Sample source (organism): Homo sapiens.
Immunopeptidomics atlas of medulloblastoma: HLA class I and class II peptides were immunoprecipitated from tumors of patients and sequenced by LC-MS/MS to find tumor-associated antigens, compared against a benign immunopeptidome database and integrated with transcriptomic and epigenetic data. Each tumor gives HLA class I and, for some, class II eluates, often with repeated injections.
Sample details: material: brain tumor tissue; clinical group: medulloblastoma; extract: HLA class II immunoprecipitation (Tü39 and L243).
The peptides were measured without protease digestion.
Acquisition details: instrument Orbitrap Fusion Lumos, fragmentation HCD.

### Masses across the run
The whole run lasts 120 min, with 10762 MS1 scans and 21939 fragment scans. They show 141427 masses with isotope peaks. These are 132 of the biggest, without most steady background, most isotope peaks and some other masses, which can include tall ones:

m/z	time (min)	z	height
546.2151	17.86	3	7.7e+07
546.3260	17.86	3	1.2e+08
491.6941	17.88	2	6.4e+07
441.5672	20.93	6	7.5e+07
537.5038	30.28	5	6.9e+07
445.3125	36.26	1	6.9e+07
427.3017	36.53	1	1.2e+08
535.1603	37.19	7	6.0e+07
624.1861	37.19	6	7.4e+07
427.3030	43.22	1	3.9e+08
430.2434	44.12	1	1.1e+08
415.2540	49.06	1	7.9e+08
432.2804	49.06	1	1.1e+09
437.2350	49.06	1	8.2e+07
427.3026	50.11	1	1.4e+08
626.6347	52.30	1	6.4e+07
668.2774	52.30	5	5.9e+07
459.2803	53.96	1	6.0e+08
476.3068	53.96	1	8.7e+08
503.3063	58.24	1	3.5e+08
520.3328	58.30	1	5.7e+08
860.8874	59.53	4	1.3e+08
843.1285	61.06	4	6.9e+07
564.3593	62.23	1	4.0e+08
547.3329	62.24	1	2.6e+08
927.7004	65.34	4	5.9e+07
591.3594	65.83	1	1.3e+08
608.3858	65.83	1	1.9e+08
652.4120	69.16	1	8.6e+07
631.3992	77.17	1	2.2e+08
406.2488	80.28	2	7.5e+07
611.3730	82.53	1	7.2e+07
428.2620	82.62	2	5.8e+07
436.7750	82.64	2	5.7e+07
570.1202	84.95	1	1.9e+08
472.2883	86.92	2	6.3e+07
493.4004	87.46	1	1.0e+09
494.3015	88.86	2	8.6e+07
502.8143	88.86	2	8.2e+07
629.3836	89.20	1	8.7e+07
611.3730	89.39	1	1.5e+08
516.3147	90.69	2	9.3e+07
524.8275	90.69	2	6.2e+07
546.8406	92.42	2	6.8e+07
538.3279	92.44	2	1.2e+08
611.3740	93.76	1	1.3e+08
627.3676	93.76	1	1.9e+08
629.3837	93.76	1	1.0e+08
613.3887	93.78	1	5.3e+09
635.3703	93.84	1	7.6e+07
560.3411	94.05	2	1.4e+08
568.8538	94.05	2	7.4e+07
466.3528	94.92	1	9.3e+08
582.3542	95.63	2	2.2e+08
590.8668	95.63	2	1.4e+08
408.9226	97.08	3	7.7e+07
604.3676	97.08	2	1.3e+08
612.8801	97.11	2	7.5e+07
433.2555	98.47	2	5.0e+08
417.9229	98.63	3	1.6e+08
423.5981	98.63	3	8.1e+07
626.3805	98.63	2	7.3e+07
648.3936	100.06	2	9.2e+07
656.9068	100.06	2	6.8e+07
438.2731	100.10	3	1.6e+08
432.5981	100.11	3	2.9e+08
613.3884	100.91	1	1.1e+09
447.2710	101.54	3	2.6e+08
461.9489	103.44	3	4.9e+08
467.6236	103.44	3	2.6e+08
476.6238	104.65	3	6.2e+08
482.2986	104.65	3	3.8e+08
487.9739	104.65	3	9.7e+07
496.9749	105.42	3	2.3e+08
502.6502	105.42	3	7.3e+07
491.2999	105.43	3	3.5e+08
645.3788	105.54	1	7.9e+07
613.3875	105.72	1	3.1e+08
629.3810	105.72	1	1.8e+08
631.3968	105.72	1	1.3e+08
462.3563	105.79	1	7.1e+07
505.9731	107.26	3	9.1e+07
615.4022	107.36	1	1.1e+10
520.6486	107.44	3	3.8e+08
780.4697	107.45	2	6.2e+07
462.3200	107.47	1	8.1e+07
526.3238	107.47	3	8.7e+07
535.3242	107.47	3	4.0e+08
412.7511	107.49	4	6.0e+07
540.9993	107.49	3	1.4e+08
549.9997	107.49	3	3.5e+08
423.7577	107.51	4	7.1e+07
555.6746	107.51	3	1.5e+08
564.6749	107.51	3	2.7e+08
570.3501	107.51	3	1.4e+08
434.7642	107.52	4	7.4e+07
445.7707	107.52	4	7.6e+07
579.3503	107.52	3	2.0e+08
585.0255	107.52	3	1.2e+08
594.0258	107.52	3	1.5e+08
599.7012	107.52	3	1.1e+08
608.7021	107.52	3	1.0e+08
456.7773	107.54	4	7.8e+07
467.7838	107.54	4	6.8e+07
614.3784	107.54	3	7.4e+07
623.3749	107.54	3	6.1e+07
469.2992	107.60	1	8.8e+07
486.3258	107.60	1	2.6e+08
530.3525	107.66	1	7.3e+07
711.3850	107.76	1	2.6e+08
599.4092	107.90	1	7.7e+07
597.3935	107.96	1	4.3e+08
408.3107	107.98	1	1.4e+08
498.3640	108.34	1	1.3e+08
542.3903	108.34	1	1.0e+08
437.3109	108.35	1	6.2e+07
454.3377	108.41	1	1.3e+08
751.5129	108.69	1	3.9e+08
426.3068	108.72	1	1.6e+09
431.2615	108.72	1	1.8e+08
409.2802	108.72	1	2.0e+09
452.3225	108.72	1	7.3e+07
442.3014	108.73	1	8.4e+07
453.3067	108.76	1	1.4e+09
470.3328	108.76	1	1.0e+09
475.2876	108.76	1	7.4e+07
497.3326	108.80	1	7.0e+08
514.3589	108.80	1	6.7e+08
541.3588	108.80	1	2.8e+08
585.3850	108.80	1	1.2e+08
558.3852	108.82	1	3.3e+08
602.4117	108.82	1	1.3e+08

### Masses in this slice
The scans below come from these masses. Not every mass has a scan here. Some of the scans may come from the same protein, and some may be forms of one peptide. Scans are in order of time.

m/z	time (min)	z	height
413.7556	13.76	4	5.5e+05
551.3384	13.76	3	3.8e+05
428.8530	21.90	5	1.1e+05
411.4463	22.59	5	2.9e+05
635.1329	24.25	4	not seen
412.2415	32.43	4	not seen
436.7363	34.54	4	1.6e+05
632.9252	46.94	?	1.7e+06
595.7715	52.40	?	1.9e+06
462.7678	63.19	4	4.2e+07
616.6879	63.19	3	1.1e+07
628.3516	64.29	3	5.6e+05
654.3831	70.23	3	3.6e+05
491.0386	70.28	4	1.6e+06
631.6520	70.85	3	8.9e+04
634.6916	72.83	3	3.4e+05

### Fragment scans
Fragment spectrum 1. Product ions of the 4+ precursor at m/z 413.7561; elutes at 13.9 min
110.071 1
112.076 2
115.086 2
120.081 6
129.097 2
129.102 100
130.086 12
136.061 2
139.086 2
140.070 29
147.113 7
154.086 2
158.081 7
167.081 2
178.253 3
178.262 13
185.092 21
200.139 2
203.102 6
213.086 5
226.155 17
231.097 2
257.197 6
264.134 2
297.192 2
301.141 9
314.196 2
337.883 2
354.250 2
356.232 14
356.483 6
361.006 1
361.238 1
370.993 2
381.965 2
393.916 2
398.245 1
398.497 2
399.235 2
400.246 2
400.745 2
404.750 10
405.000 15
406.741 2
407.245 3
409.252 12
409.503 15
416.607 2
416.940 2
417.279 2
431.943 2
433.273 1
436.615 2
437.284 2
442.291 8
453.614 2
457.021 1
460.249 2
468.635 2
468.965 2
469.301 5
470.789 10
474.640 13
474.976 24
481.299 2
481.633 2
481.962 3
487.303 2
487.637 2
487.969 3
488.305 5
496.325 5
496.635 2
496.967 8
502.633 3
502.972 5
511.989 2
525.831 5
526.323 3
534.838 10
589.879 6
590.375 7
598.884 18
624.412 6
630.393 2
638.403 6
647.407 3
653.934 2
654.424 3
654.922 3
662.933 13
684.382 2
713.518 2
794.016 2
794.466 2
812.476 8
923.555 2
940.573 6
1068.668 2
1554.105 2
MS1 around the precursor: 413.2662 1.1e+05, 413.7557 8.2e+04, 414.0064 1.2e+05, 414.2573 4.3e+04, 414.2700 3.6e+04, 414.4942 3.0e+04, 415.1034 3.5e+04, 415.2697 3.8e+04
Best match: ETPKKKKKRFSFK
Reliability: 0.99
Runners-up: -
Fragment matches: 120.081 (Imm-F); 129.102 (y1-H2O); 130.086 (y1-NH3); 147.113 (y1); 203.102 (a2); 213.086 (b2-H2O); 231.097 (b2); 314.196 (y7³⁺); 354.250 (PKK internal); 356.232 (y11⁴⁺); 356.483 (y11⁴⁺ 13C); 406.741 (y6²⁺); 409.252 (prec-H2O⁴⁺); 409.503 (prec-NH3⁴⁺); 442.291 (y10³⁺); 453.614 (b11³⁺); 470.789 (y7²⁺); 474.640 (y11³⁺); 502.633 (b12³⁺); 502.972 (b12³⁺ 13C); 525.831 (y8-H2O²⁺); 526.323 (y8-NH3²⁺); 534.838 (y8²⁺); 589.879 (y9-H2O²⁺); 590.375 (y9-NH3²⁺); 598.884 (y9²⁺); 653.934 (y10-H2O²⁺); 654.424 (y10-NH3²⁺); 654.922 (y10-NH3²⁺ 13C); 662.933 (y10²⁺); 684.382 (y5); 794.466 (y6-H2O); 812.476 (y6); 923.555 (y7-NH3); 940.573 (y7); 1068.668 (y8)

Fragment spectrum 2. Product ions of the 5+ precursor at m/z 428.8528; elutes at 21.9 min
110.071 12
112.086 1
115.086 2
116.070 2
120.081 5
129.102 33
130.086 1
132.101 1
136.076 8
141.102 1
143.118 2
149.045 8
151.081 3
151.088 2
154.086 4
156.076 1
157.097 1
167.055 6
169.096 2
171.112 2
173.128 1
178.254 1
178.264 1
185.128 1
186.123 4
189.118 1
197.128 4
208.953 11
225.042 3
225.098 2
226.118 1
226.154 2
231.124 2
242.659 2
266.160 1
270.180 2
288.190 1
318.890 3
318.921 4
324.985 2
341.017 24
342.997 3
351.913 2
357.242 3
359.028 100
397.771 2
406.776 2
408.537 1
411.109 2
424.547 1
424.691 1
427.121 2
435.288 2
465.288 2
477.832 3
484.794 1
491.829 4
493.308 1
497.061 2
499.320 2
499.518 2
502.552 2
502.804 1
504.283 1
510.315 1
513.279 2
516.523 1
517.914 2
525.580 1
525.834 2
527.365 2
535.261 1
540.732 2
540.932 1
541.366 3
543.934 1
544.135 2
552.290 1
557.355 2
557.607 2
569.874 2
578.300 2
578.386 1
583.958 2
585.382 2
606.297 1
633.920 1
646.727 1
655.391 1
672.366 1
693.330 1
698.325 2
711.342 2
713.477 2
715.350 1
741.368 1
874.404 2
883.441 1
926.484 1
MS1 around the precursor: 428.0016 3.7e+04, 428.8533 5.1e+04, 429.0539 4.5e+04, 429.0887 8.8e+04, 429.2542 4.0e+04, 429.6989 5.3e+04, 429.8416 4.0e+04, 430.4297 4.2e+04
Best match: AKRTKKVGIVGKYGTRYGAS
Reliability: 0.90
Runners-up: -
Fragment matches: 112.086 (Imm-R-NH3); 136.076 (Imm-Y); 357.242 (b6²⁺); 397.771 (b7-H2O²⁺); 406.776 (b7²⁺); 435.288 (b8²⁺); 491.829 (b9²⁺); 535.261 (y5-H2O); 541.366 (b10²⁺); 569.874 (b11²⁺); 585.382 (b5); 633.920 (b12²⁺); 655.391 (b18³⁺); 693.330 (y7-H2O); 711.342 (y7); 713.477 (b6); 874.404 (y8)

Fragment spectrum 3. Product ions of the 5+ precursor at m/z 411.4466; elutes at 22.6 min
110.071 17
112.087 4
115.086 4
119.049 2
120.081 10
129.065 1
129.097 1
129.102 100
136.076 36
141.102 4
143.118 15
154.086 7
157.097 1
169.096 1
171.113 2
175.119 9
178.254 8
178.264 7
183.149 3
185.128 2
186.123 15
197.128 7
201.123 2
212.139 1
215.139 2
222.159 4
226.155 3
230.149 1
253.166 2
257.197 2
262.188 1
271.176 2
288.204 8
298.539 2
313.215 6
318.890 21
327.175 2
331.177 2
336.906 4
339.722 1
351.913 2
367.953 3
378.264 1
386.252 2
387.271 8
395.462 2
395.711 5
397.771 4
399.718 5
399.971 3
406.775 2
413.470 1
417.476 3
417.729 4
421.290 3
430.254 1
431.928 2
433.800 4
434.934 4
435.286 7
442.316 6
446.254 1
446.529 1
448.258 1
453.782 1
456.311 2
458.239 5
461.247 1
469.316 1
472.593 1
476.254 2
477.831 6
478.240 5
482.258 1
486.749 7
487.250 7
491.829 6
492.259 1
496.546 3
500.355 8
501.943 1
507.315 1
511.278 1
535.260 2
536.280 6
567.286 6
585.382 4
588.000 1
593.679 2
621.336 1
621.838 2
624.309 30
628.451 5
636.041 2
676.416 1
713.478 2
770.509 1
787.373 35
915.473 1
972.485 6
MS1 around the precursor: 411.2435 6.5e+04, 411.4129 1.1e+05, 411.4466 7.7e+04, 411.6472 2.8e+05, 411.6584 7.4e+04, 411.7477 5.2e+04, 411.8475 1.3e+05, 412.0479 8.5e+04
Against scan 2, the neutral mass is about 87.03 Da lighter. Shared peaks include scan 2's b5, b6, b7²⁺, b8²⁺ and b9²⁺. Moved by the same mass: that scan's y7 to 624.309 (y6 here), y8 to 787.373 (y7 here).
Best match: AKRTKKVGIVGKYGTRYGA
Reliability: 0.99
Runners-up: -
Fragment matches: 112.087 (Imm-R-NH3); 129.065 (y2-H2O); 136.076 (Imm-Y); 386.252 (KRT internal); 397.771 (b7-H2O²⁺); 406.775 (b7²⁺); 435.286 (b8²⁺); 448.258 (VGKY internal); 458.239 (y8²⁺); 478.240 (y9-NH3²⁺); 486.749 (y9²⁺); 487.250 (y9²⁺ 13C); 491.829 (b9²⁺); 536.280 (y10²⁺); 567.286 (y5); 585.382 (b5); 621.336 (y12²⁺); 621.838 (y12²⁺ 13C); 624.309 (y6); 713.478 (b6); 787.373 (y7); 915.473 (y8); 972.485 (y9)

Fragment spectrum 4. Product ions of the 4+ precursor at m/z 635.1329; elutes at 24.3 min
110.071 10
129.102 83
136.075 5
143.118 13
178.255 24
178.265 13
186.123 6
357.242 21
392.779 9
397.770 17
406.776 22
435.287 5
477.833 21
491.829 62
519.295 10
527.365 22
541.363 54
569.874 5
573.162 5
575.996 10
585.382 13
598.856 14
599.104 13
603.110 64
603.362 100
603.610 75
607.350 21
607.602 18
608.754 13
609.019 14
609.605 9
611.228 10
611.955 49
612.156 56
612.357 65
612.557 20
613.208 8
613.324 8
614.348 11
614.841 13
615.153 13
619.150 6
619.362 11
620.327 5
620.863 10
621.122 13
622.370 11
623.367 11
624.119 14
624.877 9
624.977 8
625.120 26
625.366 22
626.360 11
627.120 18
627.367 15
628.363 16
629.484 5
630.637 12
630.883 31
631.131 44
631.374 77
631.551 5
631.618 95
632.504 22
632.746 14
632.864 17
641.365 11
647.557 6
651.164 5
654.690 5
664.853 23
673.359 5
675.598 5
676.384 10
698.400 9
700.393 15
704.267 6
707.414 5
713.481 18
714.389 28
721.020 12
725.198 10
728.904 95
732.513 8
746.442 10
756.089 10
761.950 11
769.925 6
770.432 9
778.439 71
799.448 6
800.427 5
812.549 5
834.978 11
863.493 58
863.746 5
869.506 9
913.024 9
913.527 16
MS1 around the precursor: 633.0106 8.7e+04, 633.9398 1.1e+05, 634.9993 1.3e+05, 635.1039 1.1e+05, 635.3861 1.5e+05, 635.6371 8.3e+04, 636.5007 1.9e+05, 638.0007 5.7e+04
Compared with scan 2, the neutral mass is about 397.27 Da heavier. Shared peaks include that scan's b5, b6, b6²⁺, b7²⁺, b8²⁺, b9²⁺, b10²⁺ and b11²⁺.
Best match: AKRTKKVGIVGKYGTRYGASLRK
Reliability: 0.90
Runners-up: -
Fragment matches: 129.102 (y1-H2O); 136.075 (Imm-Y); 357.242 (b6²⁺); 397.770 (b7-H2O²⁺); 406.776 (b7²⁺); 435.287 (b8²⁺); 491.829 (b9²⁺); 519.295 (y14³⁺); 541.363 (b10²⁺); 569.874 (b11²⁺); 575.996 (y16³⁺); 585.382 (b5); 609.019 (y17³⁺); 630.637 (prec-H2O⁴⁺); 630.883 (prec-H2O⁴⁺ 13C); 631.131 (prec-H2O⁴⁺ 13C2); 700.393 (y12²⁺); 713.481 (b6); 728.904 (y13²⁺); 769.925 (y14-NH3²⁺); 770.432 (y14-NH3²⁺ 13C); 778.439 (y14²⁺); 812.549 (b7); 834.978 (y15²⁺); 863.493 (y16²⁺); 913.024 (y17²⁺); 913.527 (y17²⁺ 13C)

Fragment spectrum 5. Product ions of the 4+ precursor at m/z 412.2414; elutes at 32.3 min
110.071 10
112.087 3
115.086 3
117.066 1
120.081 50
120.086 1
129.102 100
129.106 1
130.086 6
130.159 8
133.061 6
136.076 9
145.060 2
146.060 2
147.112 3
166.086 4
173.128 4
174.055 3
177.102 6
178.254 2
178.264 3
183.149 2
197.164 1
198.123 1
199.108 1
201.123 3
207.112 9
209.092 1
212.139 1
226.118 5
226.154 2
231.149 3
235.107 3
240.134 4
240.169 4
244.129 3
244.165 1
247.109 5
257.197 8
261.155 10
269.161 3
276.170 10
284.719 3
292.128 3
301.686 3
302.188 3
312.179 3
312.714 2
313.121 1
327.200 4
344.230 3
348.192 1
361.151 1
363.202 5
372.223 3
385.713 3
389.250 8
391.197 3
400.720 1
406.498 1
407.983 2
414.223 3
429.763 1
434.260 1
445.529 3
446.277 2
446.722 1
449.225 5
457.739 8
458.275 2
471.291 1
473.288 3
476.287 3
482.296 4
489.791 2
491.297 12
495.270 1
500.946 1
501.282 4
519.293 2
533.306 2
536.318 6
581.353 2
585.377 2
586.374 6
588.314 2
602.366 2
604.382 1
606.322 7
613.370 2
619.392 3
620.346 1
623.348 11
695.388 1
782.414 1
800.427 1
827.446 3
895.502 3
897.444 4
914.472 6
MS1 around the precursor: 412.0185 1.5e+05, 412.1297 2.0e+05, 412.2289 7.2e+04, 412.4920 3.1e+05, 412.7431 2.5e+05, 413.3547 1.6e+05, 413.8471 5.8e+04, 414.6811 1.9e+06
Best match: KKSFKLSGFSFKKN
Reliability: 0.99
Runners-up: -
Fragment matches: 117.066 (SG-CO internal); 120.081 (Imm-F); 129.102 (b2²⁺); 133.061 (y1); 145.060 (SG internal); 173.128 (LS-CO internal); 201.123 (LS internal); 207.112 (SF-CO internal); 235.107 (SF internal); 240.169 (b2-NH3); 244.129 (y2-NH3); 257.197 (b2); 261.155 (y2); 276.170 (FK internal); 292.128 (SGF internal); 301.686 (b5-NH3²⁺); 312.179 (y5²⁺); 327.200 (b3-NH3); 344.230 (b3); 348.192 (y12⁴⁺); 363.202 (KSF internal); 372.223 (y3-NH3); 385.713 (y6²⁺); 389.250 (y3); 407.983 (prec-NH3⁴⁺); 414.223 (y7²⁺); 429.763 (b8-H2O²⁺); 449.225 (y8-NH3²⁺); 457.739 (y8²⁺); 473.288 (b4-H2O); 476.287 (SFKL internal); 491.297 (b4); 519.293 (y4-NH3); 536.318 (y4); 602.366 (b5-NH3); 606.322 (y5-NH3); 619.392 (b5); 620.346 (b11-H2O²⁺); 623.348 (y5); 827.446 (y7); 897.444 (y8-NH3); 914.472 (y8)

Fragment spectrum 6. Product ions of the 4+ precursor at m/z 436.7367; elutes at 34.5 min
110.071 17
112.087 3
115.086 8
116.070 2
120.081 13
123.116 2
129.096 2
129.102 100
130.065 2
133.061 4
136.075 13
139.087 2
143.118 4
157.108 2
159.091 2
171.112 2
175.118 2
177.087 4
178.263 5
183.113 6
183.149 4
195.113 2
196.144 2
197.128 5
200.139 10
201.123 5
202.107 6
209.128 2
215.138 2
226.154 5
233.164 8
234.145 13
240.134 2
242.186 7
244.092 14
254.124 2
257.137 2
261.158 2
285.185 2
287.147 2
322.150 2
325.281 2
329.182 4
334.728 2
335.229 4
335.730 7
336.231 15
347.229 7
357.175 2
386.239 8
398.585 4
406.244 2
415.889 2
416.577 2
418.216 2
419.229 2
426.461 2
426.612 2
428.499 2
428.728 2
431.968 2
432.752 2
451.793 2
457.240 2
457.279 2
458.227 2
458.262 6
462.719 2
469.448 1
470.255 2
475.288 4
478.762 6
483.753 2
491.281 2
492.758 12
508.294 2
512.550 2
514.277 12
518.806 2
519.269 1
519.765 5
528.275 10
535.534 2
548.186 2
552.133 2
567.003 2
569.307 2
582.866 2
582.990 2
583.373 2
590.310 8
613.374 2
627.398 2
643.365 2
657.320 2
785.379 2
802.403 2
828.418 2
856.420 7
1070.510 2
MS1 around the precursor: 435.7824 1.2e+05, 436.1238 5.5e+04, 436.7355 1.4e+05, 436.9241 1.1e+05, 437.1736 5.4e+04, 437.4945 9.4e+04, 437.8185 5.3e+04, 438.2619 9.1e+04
Best match: AKEELERQAVDQIKS
Reliability: 0.99
Runners-up: -
Fragment matches: 112.087 (Imm-R-NH3); 183.113 (b2-NH3); 200.139 (b2); 234.145 (y2); 287.147 (y5-NH3²⁺); 329.182 (b3); 347.229 (y3); 357.175 (DQI internal); 428.728 (b7²⁺); 457.279 (y4-H2O); 458.227 (b4); 458.262 (y4-NH3); 475.288 (y4); 483.753 (b8-H2O²⁺); 492.758 (b8²⁺); 514.277 (y9-NH3²⁺); 519.269 (b9-H2O²⁺); 519.765 (b9-NH3²⁺); 528.275 (b9²⁺); 590.310 (y5)

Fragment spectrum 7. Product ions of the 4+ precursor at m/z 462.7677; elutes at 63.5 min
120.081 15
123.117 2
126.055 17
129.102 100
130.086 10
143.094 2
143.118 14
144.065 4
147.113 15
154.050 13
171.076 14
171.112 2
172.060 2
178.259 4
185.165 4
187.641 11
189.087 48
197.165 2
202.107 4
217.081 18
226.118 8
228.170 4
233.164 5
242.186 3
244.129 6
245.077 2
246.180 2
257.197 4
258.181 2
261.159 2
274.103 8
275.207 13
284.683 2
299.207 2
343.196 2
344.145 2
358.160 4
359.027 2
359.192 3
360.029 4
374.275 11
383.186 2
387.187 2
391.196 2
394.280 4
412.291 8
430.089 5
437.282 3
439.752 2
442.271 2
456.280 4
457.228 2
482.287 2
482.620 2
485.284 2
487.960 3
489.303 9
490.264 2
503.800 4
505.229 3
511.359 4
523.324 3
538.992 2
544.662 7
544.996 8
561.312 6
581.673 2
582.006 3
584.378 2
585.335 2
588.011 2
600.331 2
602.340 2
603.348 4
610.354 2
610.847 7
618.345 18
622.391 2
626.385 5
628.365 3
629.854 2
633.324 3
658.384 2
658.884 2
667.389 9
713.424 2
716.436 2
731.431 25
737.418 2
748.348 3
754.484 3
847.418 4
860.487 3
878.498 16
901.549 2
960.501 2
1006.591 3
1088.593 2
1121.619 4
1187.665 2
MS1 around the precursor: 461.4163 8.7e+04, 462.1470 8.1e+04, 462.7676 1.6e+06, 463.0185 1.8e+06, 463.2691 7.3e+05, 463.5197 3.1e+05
Best match: SEGLKLVDKFLEDVKK
Reliability: 0.99
Runners-up: -
Fragment matches: 120.081 (Imm-F); 129.102 (y1-H2O); 130.086 (y1-NH3); 143.118 (GL-CO internal); 147.113 (y1); 171.112 (GL internal); 187.641 (y3²⁺); 189.087 (a2); 217.081 (b2); 228.170 (VK internal); 233.164 (FL-CO internal); 242.186 (LK internal); 244.129 (DK internal); 245.077 (ED internal); 257.197 (y2-H2O); 258.181 (y2-NH3); 261.159 (FL internal); 274.103 (b3); 275.207 (y2); 299.207 (GLK internal); 343.196 (VDK internal); 344.145 (EDV internal); 358.160 (LED internal); 359.192 (a4); 374.275 (y3); 387.187 (b4); 391.196 (DKF internal); 412.291 (GLKL internal); 439.752 (y7²⁺); 456.280 (KLVD internal); 457.228 (LEDV internal); 487.960 (y12³⁺); 489.303 (y4); 490.264 (VDKF internal); 503.800 (y8²⁺); 505.229 (FLED internal); 544.662 (y14³⁺); 544.996 (y14³⁺ 13C); 561.312 (y9²⁺); 600.331 (y5-H2O); 610.354 (b6-H2O); 610.847 (y10²⁺); 618.345 (y5); 628.365 (b6); 658.384 (y11-H2O²⁺); 658.884 (y11-H2O²⁺ 13C); 667.389 (y11²⁺); 713.424 (y6-H2O); 731.431 (y6); 860.487 (y7-H2O); 878.498 (y7); 1006.591 (y8); 1121.619 (y9)

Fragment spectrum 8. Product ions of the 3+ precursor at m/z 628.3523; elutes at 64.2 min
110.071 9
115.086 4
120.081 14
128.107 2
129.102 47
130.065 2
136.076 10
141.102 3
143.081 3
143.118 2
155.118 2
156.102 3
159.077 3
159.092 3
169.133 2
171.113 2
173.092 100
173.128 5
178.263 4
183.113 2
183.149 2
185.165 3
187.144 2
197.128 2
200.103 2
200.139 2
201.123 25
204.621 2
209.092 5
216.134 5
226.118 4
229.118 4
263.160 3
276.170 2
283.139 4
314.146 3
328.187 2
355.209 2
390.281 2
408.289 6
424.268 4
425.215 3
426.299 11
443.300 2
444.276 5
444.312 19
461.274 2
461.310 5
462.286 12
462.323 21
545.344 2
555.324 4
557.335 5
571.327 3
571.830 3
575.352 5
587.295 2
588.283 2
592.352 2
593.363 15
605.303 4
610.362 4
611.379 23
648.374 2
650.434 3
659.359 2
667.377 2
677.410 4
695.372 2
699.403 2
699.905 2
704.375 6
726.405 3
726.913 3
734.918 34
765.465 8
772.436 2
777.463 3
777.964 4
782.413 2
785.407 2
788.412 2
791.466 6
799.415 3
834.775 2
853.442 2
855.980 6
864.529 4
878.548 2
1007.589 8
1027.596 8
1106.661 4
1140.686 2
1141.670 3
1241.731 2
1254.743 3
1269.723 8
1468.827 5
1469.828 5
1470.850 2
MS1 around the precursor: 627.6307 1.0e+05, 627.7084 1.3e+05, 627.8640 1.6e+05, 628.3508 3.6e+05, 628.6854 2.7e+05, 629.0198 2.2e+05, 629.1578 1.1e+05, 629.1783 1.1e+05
Best match: AAGNKYVPRAILVDLEPG
Reliability: 0.99
Runners-up: -
Fragment matches: 115.086 (a2); 136.076 (Imm-Y); 143.081 (b2); 173.092 (y2); 200.103 (b3); 314.146 (b4); 328.187 (LVD internal); 424.268 (VPRA internal); 425.215 (b5-NH3); 571.327 (b11²⁺); 571.830 (b11²⁺ 13C); 587.295 (b6-H2O); 588.283 (b6-NH3); 605.303 (b6); 650.434 (PRAILV internal); 677.410 (b13²⁺); 704.375 (b7); 726.405 (b14-NH3²⁺); 726.913 (b14-NH3²⁺ 13C); 734.918 (b14²⁺); 791.466 (b15²⁺); 855.980 (b16²⁺); 1254.743 (b12); 1468.827 (b14); 1469.828 (b14 13C)

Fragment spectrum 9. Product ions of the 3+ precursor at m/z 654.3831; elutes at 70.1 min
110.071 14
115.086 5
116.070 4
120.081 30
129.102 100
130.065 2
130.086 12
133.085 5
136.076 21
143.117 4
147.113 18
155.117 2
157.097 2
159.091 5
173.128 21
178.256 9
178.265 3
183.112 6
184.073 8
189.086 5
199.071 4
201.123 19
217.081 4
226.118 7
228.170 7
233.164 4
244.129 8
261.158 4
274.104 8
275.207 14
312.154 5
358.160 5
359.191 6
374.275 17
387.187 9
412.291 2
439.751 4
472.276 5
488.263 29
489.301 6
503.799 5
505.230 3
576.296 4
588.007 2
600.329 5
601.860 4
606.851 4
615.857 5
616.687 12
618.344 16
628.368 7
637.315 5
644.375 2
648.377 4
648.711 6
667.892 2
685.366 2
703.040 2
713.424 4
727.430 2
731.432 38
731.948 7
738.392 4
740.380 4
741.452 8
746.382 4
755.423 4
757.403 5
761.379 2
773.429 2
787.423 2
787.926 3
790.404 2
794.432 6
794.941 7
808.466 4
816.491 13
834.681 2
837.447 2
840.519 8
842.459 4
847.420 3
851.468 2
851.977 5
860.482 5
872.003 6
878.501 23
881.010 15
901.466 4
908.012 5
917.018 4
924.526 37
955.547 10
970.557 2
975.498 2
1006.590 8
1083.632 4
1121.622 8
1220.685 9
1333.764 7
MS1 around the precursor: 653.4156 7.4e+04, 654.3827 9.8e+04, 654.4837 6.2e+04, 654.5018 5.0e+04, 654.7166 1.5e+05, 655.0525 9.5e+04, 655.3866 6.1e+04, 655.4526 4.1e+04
Against scan 7, this peptide measures about 113.09 Da heavier. The peaks in common include that scan's y4, y5, y6, y7, y7²⁺, y8, y8²⁺ and y9. Shifted by that mass: scan 7's b3 to 387.187 (b4 here), b6 to 741.452 (b7 here).
Best match: LSEGLKLVDKFLEDVKK
Reliability: 0.99
Runners-up: -
Fragment matches: 120.081 (Imm-F); 129.102 (y1-H2O); 130.086 (y1-NH3); 147.113 (y1); 173.128 (a2); 183.112 (b2-H2O); 189.086 (SE-CO internal); 199.071 (SE-H2O internal); 201.123 (b2); 217.081 (SE internal); 228.170 (VK internal); 233.164 (FL-CO internal); 244.129 (DK internal); 261.158 (FL internal); 274.104 (SEG internal); 275.207 (y2); 312.154 (b3-H2O); 358.160 (LED internal); 359.191 (a4); 374.275 (y3); 387.187 (b4); 412.291 (GLKL internal); 439.751 (y7²⁺); 472.276 (y4-NH3); 489.301 (y4); 503.799 (y8²⁺); 505.230 (FLED internal); 600.329 (y5-H2O); 606.851 (b11-H2O²⁺); 615.857 (b11²⁺); 616.687 (y16³⁺); 618.344 (y5); 628.368 (b6); 648.377 (prec-H2O³⁺); 648.711 (prec-NH3³⁺); 713.424 (y6-H2O); 731.432 (y6); 741.452 (b7); 794.432 (b14²⁺); 816.491 (y14²⁺); 840.519 (b8); 860.482 (y7-H2O); 872.003 (y15-H2O²⁺); 878.501 (y7); 881.010 (y15²⁺); 908.012 (b16²⁺); 924.526 (y16²⁺); 955.547 (b9); 1006.590 (y8); 1083.632 (b10); 1121.622 (y9); 1220.685 (y10); 1333.764 (y11)

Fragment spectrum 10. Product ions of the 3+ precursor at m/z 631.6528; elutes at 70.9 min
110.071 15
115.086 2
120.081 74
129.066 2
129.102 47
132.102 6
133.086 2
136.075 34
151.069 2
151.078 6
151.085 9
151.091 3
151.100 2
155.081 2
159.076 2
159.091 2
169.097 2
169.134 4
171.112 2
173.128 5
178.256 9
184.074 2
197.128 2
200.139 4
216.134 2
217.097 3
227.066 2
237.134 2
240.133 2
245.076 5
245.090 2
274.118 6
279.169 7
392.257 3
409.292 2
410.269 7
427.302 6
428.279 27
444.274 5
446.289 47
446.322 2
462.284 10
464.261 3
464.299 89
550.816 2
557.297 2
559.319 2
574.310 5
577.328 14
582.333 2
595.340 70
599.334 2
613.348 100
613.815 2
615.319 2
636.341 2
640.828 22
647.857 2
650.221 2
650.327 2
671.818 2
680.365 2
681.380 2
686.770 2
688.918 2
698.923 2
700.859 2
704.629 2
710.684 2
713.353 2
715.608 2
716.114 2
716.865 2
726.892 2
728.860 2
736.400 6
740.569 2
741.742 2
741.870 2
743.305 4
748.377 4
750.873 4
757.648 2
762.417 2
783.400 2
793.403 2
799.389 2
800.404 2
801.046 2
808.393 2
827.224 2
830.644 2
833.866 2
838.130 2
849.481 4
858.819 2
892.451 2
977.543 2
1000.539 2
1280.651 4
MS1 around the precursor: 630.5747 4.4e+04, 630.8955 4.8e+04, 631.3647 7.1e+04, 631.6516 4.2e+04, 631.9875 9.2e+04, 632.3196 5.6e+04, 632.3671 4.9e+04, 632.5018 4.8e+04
Best match: EDLKLHLQSTDYGNFL
Reliability: 0.99
Runners-up: -
Fragment matches: 110.071 (Imm-H); 120.081 (Imm-F); 132.102 (y1); 136.075 (Imm-Y); 227.066 (b2-H2O); 245.076 (b2); 279.169 (y2); 574.310 (b10-H2O²⁺); 599.334 (b5); 640.828 (b11²⁺); 713.353 (b12-H2O²⁺); 736.400 (b6); 741.870 (b13-H2O²⁺); 750.873 (b13²⁺); 799.389 (b14-NH3²⁺); 849.481 (b7); 977.543 (b8); 1280.651 (b11)

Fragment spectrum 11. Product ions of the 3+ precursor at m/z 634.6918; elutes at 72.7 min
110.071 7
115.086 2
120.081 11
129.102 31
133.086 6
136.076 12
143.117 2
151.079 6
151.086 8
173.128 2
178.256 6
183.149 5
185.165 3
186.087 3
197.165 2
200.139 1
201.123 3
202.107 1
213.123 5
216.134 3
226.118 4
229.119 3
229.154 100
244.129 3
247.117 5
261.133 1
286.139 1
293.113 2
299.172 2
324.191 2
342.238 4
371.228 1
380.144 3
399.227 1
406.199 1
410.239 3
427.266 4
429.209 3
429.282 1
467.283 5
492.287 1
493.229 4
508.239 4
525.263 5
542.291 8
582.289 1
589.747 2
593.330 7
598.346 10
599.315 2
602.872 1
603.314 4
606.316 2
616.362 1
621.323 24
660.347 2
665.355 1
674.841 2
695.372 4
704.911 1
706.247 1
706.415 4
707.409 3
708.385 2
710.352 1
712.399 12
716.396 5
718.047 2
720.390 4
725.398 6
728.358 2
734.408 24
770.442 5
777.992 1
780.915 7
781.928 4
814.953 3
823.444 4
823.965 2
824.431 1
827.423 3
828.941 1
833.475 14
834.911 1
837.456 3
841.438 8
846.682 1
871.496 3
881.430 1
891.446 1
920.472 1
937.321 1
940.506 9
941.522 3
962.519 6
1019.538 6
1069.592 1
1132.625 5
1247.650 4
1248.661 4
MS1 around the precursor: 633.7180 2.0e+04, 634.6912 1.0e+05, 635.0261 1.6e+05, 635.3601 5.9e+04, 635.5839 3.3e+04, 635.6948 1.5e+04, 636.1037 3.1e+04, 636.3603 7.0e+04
Best match: KSYEIIVEGIDKGQLPL
Reliability: 0.99
Runners-up: -
Fragment matches: 136.076 (Imm-Y); 186.087 (GQ internal); 201.123 (VE-CO internal); 216.134 (b2); 229.119 (VE internal); 229.154 (y2); 244.129 (DK internal); 286.139 (VEG internal); 293.113 (YE internal); 299.172 (GQL internal); 342.238 (y3); 380.144 (SYE internal); 406.199 (YEI internal); 427.266 (KGQL internal); 429.209 (DKGQ internal); 493.229 (SYEI internal); 508.239 (b4); 593.330 (a5); 603.314 (b5-H2O); 621.323 (b5); 706.415 (a6); 716.396 (b6-H2O); 734.408 (b6); 770.442 (y7); 780.915 (b14²⁺); 828.941 (b15-NH3²⁺); 833.475 (b7); 837.456 (b15²⁺); 962.519 (b8); 1019.538 (b9); 1069.592 (y10); 1132.625 (b10); 1247.650 (b11); 1248.661 (b11 13C)

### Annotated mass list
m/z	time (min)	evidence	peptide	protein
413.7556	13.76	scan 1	ETPKKKKKRFSFK	MARCKS
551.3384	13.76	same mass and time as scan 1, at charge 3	ETPKKKKKRFSFK	MARCKS
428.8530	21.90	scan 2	AKRTKKVGIVGKYGTRYGAS	RPL37A
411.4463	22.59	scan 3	AKRTKKVGIVGKYGTRYGA	RPL37A
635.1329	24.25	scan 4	AKRTKKVGIVGKYGTRYGASLRK	RPL37A
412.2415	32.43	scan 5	KKSFKLSGFSFKKN	MARCKS
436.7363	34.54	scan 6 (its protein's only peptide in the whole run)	AKEELERQAVDQIKS	EZR (rests on one peptide)
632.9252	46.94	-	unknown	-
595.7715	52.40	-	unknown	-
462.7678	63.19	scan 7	SEGLKLVDKFLEDVKK	SERPINA1
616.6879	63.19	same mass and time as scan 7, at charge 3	SEGLKLVDKFLEDVKK	SERPINA1
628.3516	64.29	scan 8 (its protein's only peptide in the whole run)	AAGNKYVPRAILVDLEPG	TUBB2A (rests on one peptide)
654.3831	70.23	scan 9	LSEGLKLVDKFLEDVKK	SERPINA1
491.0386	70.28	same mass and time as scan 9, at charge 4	LSEGLKLVDKFLEDVKK	SERPINA1
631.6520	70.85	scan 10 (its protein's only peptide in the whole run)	EDLKLHLQSTDYGNFL	ATP6V0D1 (rests on one peptide)
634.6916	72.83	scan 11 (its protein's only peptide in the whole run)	KSYEIIVEGIDKGQLPL	PCDHA4 (rests on one peptide)

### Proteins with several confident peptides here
- Scans 1 and 5: 2 peptides of Myristoylated alanine-rich C-kinase substrate (MARCKS, P29966). These scans cover residues 149-174 of its 332 residues.
- Scans 2, 3 and 4: 3 peptides of Large ribosomal subunit protein eL43 (RPL37A, P61513). These scans cover residues 2-24 of its 92 residues.
- Scans 7 and 9: 2 peptides of Alpha-1-antitrypsin (SERPINA1, P01009). These scans cover residues 144-160 of its 418 residues.